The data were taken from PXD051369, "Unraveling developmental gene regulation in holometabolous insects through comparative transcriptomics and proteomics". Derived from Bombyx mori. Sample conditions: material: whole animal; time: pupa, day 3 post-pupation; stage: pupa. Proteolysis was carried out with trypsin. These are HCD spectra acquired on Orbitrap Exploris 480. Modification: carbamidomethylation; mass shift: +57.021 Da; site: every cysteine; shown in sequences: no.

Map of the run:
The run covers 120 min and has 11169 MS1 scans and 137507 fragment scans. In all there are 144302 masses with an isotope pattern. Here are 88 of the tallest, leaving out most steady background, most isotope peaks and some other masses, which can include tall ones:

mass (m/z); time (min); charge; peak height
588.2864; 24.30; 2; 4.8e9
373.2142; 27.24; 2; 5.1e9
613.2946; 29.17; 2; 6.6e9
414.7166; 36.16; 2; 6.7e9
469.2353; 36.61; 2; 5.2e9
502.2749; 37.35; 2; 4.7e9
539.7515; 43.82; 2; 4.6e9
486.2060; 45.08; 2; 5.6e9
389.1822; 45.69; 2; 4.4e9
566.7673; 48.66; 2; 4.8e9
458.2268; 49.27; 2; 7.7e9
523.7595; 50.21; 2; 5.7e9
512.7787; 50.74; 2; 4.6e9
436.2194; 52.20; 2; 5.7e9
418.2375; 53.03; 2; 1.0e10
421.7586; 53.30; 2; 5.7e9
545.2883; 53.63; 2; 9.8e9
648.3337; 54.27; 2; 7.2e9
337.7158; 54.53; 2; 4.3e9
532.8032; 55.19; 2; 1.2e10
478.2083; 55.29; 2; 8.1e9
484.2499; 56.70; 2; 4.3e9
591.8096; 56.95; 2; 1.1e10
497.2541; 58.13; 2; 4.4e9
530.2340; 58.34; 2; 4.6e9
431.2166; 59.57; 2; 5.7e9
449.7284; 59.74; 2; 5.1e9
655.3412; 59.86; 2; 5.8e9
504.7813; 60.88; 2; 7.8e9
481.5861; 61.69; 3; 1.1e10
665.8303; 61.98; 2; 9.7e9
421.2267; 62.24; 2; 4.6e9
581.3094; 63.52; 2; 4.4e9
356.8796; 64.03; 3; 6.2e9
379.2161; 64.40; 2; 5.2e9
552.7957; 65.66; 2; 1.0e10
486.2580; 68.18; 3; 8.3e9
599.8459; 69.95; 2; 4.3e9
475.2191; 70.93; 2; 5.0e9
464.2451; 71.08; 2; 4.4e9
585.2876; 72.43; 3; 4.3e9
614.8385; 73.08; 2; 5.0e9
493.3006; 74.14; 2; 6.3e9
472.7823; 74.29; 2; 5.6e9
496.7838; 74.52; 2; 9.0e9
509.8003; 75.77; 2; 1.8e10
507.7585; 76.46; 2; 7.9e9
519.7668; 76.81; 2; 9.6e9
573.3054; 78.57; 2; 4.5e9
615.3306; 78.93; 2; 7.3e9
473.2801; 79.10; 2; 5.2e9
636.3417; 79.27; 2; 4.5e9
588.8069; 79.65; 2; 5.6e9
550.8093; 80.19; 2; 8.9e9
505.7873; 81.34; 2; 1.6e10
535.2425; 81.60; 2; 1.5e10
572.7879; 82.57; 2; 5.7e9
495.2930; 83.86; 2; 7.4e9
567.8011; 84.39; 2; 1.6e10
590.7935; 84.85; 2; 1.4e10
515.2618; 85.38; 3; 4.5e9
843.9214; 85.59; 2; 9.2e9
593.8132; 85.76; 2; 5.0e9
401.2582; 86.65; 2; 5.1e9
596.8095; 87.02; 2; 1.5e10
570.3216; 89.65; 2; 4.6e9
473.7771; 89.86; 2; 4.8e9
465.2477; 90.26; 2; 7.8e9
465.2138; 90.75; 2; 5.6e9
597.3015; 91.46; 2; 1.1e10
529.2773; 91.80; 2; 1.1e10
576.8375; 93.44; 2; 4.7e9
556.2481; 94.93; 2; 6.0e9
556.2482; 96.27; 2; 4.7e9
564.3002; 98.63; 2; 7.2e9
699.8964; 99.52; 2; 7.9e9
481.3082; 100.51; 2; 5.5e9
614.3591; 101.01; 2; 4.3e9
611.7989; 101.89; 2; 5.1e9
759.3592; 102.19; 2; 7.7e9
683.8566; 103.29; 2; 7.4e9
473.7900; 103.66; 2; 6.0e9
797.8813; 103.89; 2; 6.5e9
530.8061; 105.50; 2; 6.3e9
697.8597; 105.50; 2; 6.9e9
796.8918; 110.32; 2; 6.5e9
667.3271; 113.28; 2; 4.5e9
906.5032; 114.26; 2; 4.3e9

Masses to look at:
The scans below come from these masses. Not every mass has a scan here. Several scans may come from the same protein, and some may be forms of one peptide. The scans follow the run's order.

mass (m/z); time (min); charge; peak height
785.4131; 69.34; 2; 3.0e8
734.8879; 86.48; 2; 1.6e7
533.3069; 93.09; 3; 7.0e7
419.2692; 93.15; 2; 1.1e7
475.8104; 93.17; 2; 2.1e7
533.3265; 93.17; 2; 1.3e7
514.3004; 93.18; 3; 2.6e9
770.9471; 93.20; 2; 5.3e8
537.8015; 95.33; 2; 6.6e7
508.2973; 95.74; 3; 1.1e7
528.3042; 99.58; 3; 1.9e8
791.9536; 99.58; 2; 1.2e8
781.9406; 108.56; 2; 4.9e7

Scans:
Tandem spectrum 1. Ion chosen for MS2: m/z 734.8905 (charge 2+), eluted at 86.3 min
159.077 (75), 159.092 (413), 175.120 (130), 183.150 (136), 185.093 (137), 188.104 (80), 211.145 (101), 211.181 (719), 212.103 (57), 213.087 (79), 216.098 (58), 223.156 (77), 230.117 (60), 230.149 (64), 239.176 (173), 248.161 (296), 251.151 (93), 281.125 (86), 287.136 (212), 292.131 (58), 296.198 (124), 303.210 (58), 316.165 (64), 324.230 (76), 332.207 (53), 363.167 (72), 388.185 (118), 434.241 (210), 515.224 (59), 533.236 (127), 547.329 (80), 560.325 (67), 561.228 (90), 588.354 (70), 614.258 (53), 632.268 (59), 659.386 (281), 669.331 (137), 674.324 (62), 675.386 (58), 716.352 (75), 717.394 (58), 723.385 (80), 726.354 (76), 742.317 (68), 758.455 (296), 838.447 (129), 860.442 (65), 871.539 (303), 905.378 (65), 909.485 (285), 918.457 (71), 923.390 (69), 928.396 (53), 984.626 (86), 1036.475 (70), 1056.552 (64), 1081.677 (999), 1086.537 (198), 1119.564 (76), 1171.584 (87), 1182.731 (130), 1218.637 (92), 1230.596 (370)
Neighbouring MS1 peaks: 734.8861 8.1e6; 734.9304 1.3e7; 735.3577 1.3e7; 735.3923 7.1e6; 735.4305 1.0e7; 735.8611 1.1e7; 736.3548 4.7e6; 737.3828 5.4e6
Peak assignments: 175.120 y1 | 1119.564 y10 | 1218.637 y11 | 251.151 b2 | 434.241 b8^2 | 332.207 b3-H2O | 223.156 a2
Match: HLVFAIGEPCIGR
Certainty: highly likely, 90%
Source protein: Apolipophorins (A0A8R2AHC4)
Likely also present: TGQTPILVATAVAAR, charge 2, m/z 734.93; its peaks: 159.077 b2 | 287.136 b3 | 388.185 b4 | 659.386 y7 | 758.455 y8 | 871.539 y9 | 984.626 y10 | 1081.677 y11 | 1182.731 y12

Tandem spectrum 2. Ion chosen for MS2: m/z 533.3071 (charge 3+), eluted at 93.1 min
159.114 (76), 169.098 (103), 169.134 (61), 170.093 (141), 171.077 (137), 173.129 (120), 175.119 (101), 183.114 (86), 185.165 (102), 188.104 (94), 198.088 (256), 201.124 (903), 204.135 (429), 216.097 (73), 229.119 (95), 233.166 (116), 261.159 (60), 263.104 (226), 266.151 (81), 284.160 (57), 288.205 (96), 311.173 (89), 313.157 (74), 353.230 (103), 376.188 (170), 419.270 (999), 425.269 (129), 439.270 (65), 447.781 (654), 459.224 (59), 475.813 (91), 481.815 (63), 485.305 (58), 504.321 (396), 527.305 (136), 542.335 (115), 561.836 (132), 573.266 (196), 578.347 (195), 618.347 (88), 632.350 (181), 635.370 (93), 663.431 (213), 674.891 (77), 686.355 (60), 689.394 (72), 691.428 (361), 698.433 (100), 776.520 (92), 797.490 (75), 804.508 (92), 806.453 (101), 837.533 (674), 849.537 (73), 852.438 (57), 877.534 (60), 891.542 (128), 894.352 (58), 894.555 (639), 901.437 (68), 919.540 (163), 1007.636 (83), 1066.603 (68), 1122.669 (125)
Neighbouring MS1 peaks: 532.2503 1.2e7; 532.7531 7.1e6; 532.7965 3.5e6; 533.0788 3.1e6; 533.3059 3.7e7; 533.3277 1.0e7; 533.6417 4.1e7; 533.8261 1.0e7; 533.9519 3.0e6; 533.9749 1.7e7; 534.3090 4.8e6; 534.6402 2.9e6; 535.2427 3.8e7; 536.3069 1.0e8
Peak assignments: no ion series assigned
Match: unassigned

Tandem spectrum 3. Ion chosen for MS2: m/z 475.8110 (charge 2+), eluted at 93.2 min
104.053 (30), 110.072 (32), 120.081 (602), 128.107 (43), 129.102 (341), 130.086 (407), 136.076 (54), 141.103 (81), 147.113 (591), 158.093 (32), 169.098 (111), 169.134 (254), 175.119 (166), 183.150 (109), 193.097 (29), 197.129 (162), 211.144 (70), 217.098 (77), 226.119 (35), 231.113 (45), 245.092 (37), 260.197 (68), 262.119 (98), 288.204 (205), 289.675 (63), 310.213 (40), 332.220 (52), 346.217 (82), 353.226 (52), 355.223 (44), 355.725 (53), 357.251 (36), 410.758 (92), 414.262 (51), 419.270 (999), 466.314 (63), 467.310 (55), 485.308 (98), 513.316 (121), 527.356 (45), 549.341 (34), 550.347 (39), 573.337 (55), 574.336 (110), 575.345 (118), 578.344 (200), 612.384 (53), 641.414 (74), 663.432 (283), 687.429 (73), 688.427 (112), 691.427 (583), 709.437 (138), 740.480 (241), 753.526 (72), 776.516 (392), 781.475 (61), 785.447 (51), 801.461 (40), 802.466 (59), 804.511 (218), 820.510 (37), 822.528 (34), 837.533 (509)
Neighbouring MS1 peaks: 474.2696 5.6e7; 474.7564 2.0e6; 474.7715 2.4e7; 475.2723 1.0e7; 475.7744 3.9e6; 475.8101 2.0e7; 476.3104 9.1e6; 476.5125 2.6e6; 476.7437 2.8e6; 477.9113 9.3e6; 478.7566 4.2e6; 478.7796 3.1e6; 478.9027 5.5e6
Peak assignments: 147.113 y1 | 260.197 y2 | 485.308 y5 | 641.414 y6 | 740.480 y7 | 837.533 y8 | 419.270 y8^2 | 211.144 b2 | 310.213 b3 | 466.314 b4 | 691.427 b7 | 346.217 b7^2 | 804.511 b8 | 129.102 y1-H2O | 130.086 y1-NH3 | 820.510 y8-NH3 | 410.758 y8-NH3^2 | 183.150 a2 | 663.432 a7 | 776.516 a8 | 169.134 int PV-CO | 197.129 int PV | 226.119 int PGA | 578.344 int PVRPGA
Match: LPVRPGAIK
Certainty: almost certain, 99%
Source protein: Apolipophorins (A0A8R2AHC4)

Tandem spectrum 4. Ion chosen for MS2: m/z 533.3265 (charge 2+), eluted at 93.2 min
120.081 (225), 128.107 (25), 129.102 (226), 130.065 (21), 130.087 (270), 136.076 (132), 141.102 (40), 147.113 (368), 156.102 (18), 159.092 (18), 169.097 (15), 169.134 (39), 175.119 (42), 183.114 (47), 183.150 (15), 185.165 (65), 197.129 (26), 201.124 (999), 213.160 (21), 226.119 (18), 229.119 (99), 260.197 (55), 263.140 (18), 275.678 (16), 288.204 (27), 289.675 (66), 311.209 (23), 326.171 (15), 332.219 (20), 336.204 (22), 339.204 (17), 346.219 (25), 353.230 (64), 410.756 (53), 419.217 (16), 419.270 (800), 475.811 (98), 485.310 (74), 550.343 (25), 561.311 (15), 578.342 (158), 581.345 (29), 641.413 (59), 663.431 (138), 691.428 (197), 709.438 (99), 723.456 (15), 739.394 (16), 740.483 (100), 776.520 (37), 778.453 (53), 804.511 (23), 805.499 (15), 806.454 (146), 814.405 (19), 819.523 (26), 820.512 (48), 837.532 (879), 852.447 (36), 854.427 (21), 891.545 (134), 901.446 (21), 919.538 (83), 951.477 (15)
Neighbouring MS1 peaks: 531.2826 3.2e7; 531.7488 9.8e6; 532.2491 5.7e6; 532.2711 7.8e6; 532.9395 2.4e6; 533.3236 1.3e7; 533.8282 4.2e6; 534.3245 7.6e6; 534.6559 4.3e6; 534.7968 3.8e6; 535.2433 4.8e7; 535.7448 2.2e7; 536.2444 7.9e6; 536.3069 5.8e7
Against scan 3, the neutral mass is about 115.03 Da heavier. Recurring here: that scan's y1, y2, y5, y6, y7, y8 and y8^2. Moved by the same mass: scan 3's b2 to 326.171 (b3 here), b4 to 581.345 (b5 here), b7 to 806.454 (b8 here), b8 to 919.538 (b9 here).
Peak assignments: 147.113 y1 | 260.197 y2 | 485.310 y5 | 641.413 y6 | 740.483 y7 | 837.532 y8 | 419.270 y8^2 | 475.811 y9^2 | 229.119 b2 | 326.171 b3 | 581.345 b5 | 806.454 b8 | 919.538 b9 | 129.102 y1-H2O | 130.087 y1-NH3 | 723.456 y7-NH3 | 820.512 y8-NH3 | 410.756 y8-NH3^2 | 201.124 a2 | 891.545 a9 | 169.134 int PV-CO | 197.129 int PV | 226.119 int PGA | 339.204 int PGAI | 353.230 int PVR | 578.342 int PVRPGA
Match: DLPVRPGAIK
Certainty: almost certain, 99%
Source protein: Apolipophorins (A0A8R2AHC4)

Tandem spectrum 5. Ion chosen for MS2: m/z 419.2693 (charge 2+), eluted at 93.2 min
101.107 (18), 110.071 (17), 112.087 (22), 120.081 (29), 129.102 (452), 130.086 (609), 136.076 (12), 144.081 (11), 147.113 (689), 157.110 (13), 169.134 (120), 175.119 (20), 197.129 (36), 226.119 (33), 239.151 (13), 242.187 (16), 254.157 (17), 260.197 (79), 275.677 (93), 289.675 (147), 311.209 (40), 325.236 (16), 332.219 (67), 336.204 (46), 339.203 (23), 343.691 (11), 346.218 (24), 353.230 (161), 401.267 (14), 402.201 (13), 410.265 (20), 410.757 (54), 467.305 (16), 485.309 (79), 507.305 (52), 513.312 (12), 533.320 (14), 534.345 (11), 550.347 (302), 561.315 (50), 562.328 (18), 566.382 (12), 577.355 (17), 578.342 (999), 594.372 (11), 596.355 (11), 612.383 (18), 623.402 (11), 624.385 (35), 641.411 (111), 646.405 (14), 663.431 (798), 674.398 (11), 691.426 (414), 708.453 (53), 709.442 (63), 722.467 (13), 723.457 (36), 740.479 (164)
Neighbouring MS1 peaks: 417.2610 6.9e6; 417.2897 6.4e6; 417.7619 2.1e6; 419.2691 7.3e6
Relative to scan 3, the neutral mass is about 113.08 Da lighter. The two peak together, so the shorter may have broken off the longer in the ion source. Recurring here: scan 3's y1, y2, y5, y6 and y7. Moved by the same mass, divided by the ion's charge: scan 3's b3 to 197.129 (b2 here), b4 to 353.230 (b3 here), b7 to 578.342 (b6 here), b7^2 to 289.675 (b6^2 here), b8 to 691.426 (b7 here).
Peak assignments: 147.113 y1 | 260.197 y2 | 485.309 y5 | 641.411 y6 | 740.479 y7 | 197.129 b2 | 353.230 b3 | 507.305 b5 | 254.157 b5^2 | 578.342 b6 | 289.675 b6^2 | 691.426 b7 | 346.218 b7^2 | 129.102 y1-H2O | 130.086 y1-NH3 | 242.187 y2-H2O | 624.385 y6-NH3 | 723.457 y7-NH3 | 336.204 b3-NH3 | 561.315 b6-NH3 | 674.398 b7-NH3 | 169.134 a2 | 325.236 a3 | 550.347 a6 | 663.431 a7 | 410.265 parent-H2O^2 | 410.757 parent-NH3^2 | 226.119 int PGA | 339.203 int PGAI | 101.107 K immonium | 112.087 R-NH3 immonium
Match: PVRPGAIK
Certainty: almost certain, 99%
Source protein: Apolipophorins (A0A8R2AHC4)

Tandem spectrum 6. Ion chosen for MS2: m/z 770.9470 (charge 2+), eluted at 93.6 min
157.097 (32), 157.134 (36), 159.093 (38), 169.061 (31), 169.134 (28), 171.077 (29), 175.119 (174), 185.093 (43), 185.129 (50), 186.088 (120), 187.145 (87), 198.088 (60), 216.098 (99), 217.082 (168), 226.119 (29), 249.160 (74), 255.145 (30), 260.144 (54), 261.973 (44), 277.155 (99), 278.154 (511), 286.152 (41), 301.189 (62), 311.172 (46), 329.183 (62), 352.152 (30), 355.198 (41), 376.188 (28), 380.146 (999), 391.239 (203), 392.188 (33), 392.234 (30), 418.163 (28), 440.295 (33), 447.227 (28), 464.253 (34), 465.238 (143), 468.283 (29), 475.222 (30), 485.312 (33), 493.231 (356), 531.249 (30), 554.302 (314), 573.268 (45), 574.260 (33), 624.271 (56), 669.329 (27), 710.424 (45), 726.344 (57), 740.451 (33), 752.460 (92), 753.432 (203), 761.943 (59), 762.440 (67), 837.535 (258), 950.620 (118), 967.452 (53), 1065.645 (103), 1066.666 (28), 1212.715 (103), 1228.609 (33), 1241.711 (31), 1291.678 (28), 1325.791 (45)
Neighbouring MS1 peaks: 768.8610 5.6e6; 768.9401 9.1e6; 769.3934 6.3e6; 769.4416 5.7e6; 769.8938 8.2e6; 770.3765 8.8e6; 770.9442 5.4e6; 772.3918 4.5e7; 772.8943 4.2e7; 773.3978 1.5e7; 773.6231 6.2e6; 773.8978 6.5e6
Peak assignments: 485.312 y5 | 837.535 y8 | 950.620 y9 | 1065.645 y10 | 1212.715 y11 | 1325.791 y12 | 216.098 b2 | 329.183 b3 | 468.283 y5-NH3 | 198.088 b2-H2O | 311.172 b3-H2O | 573.268 b5-H2O | 301.189 a3 | 761.943 parent-H2O^2 | 762.440 parent-NH3^2 | 226.119 int PGA | 376.188 int LFD
Match: QSLFDLPVRPGAIK
Certainty: highly likely, 90%
Source protein: Apolipophorins (A0A8R2AHC4)

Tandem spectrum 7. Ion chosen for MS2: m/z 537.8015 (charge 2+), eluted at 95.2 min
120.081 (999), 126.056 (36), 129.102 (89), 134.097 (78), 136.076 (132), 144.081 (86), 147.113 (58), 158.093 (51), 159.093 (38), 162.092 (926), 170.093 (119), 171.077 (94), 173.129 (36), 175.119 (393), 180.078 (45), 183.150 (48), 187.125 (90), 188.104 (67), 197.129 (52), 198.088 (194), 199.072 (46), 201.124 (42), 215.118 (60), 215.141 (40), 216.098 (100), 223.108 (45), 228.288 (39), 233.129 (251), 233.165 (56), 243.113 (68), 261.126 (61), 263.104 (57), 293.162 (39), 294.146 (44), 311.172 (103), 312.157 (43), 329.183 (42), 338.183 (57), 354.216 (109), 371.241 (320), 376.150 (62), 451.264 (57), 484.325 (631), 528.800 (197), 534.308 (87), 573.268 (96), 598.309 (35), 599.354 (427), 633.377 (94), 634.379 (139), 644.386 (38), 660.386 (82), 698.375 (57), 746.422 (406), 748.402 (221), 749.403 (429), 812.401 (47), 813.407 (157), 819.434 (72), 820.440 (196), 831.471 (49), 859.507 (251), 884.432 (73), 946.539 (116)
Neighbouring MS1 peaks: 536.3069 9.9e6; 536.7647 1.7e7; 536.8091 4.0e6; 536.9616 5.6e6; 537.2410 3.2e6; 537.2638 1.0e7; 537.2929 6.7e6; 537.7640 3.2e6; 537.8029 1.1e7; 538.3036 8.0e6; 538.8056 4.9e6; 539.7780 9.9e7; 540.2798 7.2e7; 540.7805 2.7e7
Relative to scan 6, the neutral mass is about 466.29 Da lighter. Shared peaks include scan 6's b2 and b3. Moved by the same mass: scan 6's y8 to 371.241 (y3 here), y9 to 484.325 (y4 here), y10 to 599.354 (y5 here), y11 to 746.422 (y6 here), y12 to 859.507 (y7 here).
Peak assignments: 175.119 y1 | 371.241 y3 | 484.325 y4 | 599.354 y5 | 746.422 y6 | 859.507 y7 | 946.539 y8 | 216.098 b2 | 329.183 b3 | 158.093 y1-NH3 | 354.216 y3-NH3 | 198.088 b2-H2O | 199.072 b2-NH3 | 311.172 b3-H2O | 312.157 b3-NH3 | 573.268 b5-H2O | 188.104 a2 | 528.800 parent-H2O^2 | 173.129 int SL-CO | 197.129 int PV | 201.124 int SL | 263.104 int FD | 120.081 F immonium
Match: QSLFDLPVR
Certainty: almost certain, 99%
Source protein: Apolipophorins (A0A8R2AHC4)

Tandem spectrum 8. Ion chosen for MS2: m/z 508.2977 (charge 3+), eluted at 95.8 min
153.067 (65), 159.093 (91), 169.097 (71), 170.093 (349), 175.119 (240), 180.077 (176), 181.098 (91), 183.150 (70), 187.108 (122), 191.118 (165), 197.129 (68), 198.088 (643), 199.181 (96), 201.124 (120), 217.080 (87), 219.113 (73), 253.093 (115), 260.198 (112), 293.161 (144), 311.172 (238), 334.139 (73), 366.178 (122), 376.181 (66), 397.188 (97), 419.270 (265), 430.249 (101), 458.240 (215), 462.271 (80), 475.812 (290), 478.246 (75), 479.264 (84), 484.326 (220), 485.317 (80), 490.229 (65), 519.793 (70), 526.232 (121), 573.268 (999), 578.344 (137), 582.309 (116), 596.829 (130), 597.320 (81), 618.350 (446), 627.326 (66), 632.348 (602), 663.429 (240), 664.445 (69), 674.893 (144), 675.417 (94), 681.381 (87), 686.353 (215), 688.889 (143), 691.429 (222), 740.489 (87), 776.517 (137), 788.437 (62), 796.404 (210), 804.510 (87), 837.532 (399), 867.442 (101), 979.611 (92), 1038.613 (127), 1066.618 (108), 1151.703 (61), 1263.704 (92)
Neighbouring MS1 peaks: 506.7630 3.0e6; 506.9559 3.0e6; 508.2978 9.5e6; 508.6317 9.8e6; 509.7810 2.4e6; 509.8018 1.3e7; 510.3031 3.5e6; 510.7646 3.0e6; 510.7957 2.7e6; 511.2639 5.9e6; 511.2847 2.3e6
Against scan 6, the neutral mass is about 18.01 Da lighter. The peaks in common include that scan's y8. Moved by the same mass: that scan's b2 to 198.088, b3 to 311.172.
Peak assignments: 260.198 y2 | 837.532 y8 | 419.270 y8^2 | 475.812 y9^2 | 198.088 b2 | 311.172 b3 | 458.240 b4 | 573.268 b5 | 686.353 b6 | 519.793 b9^2 | 596.829 b11^2 | 632.348 b12^2 | 688.889 b13^2 | 180.077 b2-H2O | 293.161 b3-H2O | 170.093 a2 | 430.249 a4 | 197.129 int PV | 578.344 int PVRPGA
Match: QS(-h2o)LFDLPVRPGAIK
Certainty: more likely than not, 80%
Competing matches: QSLFD(-h2o)LPVRPGAIK (less likely, 10%); anything else (less likely, 10%)
These differ only in where the modification sits.
Source protein: Apolipophorins (A0A8R2AHC4)

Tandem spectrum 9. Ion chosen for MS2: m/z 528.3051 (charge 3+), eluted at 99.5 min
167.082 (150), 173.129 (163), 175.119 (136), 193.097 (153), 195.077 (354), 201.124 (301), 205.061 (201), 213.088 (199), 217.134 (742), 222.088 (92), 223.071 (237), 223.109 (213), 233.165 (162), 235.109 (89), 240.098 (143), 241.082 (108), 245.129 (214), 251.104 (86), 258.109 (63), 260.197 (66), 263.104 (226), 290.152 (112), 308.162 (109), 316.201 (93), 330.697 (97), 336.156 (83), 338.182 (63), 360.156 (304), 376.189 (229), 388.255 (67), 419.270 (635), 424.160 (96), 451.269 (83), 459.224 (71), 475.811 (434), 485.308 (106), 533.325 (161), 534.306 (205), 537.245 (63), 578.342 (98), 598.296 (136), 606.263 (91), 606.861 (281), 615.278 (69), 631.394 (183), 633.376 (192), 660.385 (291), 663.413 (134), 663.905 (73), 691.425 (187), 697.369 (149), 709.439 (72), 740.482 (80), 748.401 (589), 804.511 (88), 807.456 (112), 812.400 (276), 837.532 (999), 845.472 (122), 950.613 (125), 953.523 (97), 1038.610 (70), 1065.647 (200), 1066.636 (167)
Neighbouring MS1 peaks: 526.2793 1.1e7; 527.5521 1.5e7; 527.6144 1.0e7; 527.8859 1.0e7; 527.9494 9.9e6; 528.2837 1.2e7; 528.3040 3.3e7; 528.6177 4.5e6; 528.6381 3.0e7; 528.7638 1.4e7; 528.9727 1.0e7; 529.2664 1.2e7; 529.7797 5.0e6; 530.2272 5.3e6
Compared with scan 6, the neutral mass is about 42.01 Da heavier. Recurring here: scan 6's y5, y8, y9 and y10. Shifted by that mass: that scan's b2 to 258.109.
Peak assignments: 260.197 y2 | 388.255 y4 | 485.308 y5 | 740.482 y7 | 837.532 y8 | 419.270 y8^2 | 950.613 y9 | 475.811 y9^2 | 1065.647 y10 | 533.325 y10^2 | 606.861 y11^2 | 663.413 y12^2 | 258.109 b2 | 240.098 b2-H2O | 241.082 b2-NH3 | 615.278 b5-H2O | 376.189 int LFD | 578.342 int PVRPGA
Match: (ac)-QSLFDLPVRPGAIK
Certainty: highly likely, 85%
Competing matches: anything else (less likely, 15%)
Source protein: Apolipophorins (A0A8R2AHC4)

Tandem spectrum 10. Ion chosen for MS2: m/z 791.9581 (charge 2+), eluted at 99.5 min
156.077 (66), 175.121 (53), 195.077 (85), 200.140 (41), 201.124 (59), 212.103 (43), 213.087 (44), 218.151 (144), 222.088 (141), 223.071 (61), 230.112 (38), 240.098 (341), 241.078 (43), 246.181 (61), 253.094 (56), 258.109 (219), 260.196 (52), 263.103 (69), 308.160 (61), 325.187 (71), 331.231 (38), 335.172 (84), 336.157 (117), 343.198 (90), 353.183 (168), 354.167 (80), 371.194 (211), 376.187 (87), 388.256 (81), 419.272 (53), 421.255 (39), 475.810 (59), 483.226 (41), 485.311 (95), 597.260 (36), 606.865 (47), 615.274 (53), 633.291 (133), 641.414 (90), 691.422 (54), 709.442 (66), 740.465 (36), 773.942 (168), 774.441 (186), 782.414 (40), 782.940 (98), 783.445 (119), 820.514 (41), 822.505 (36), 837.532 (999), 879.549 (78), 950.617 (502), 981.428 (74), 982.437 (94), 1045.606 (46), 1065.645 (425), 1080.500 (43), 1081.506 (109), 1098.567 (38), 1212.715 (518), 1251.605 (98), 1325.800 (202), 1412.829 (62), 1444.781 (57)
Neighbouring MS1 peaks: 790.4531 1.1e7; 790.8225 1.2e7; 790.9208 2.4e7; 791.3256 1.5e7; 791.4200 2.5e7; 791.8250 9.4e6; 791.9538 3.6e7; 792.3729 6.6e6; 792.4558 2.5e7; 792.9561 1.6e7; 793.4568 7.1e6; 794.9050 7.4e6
The same neutral mass as scan 9, at another charge and at about the same time. Recurring here: that scan's y4, y5, y8, y8^2, y9, y9^2, y10 and y11^2.
Peak assignments: 260.196 y2 | 331.231 y3 | 388.256 y4 | 485.311 y5 | 641.414 y6 | 837.532 y8 | 419.272 y8^2 | 950.617 y9 | 475.810 y9^2 | 1065.645 y10 | 1212.715 y11 | 606.865 y11^2 | 1325.800 y12 | 1412.829 y13 | 258.109 b2 | 371.194 b3 | 633.291 b5 | 820.514 y8-NH3 | 240.098 b2-H2O | 353.183 b3-H2O | 354.167 b3-NH3 | 615.274 b5-H2O | 230.112 a2 | 343.198 a3 | 782.940 parent-H2O^2 | 783.445 parent-NH3^2 | 201.124 int SL | 263.103 int FD | 376.187 int LFD
Match: (ac)-QSLFDLPVRPGAIK
Certainty: highly likely, 90%
Source protein: Apolipophorins (A0A8R2AHC4)

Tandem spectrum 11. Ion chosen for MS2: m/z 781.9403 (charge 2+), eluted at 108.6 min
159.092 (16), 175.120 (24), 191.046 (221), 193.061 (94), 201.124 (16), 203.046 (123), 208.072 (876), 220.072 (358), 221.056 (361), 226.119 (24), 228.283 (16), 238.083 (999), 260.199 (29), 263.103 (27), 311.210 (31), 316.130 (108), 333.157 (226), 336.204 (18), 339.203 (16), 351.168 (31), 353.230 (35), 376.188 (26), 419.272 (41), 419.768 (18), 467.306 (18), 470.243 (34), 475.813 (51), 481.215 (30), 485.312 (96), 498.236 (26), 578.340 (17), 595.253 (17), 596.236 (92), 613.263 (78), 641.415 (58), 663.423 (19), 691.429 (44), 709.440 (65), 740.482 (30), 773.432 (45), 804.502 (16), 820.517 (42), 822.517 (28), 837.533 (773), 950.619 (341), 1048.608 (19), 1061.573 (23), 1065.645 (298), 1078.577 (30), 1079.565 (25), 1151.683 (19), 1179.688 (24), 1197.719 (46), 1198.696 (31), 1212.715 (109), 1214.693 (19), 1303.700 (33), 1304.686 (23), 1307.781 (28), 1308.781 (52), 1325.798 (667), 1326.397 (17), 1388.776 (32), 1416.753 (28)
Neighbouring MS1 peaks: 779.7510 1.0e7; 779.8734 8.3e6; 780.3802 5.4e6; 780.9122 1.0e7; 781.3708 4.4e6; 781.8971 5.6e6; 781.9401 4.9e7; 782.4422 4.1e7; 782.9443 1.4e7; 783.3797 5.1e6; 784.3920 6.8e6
Peak assignments: no ion series assigned
Match: unidentified

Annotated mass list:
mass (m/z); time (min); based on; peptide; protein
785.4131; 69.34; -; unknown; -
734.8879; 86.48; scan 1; HLVFAIGEPCIGR; Apolipophorins (A0A8R2AHC4)
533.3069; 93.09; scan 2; unknown; -
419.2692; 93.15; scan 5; PVRPGAIK; Apolipophorins (A0A8R2AHC4)
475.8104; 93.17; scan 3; LPVRPGAIK; Apolipophorins (A0A8R2AHC4)
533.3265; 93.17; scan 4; DLPVRPGAIK; Apolipophorins (A0A8R2AHC4)
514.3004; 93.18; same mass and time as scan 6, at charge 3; QSLFDLPVRPGAIK; Apolipophorins (A0A8R2AHC4)
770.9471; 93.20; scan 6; QSLFDLPVRPGAIK; Apolipophorins (A0A8R2AHC4)
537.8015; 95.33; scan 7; QSLFDLPVR; Apolipophorins (A0A8R2AHC4)
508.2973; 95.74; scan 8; QS(-h2o)LFDLPVRPGAIK (site uncertain); Apolipophorins (A0A8R2AHC4)
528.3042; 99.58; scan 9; (ac)-QSLFDLPVRPGAIK; Apolipophorins (A0A8R2AHC4)
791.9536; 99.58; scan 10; (ac)-QSLFDLPVRPGAIK; Apolipophorins (A0A8R2AHC4)
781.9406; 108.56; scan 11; unknown; -

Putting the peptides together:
- Scans 1, 3, 4, 5, 6, 7, 8, 9 and 10: 6 peptides of Apolipophorins (A0A8R2AHC4). These scans cover residues 3138-3164 of its 3317 residues.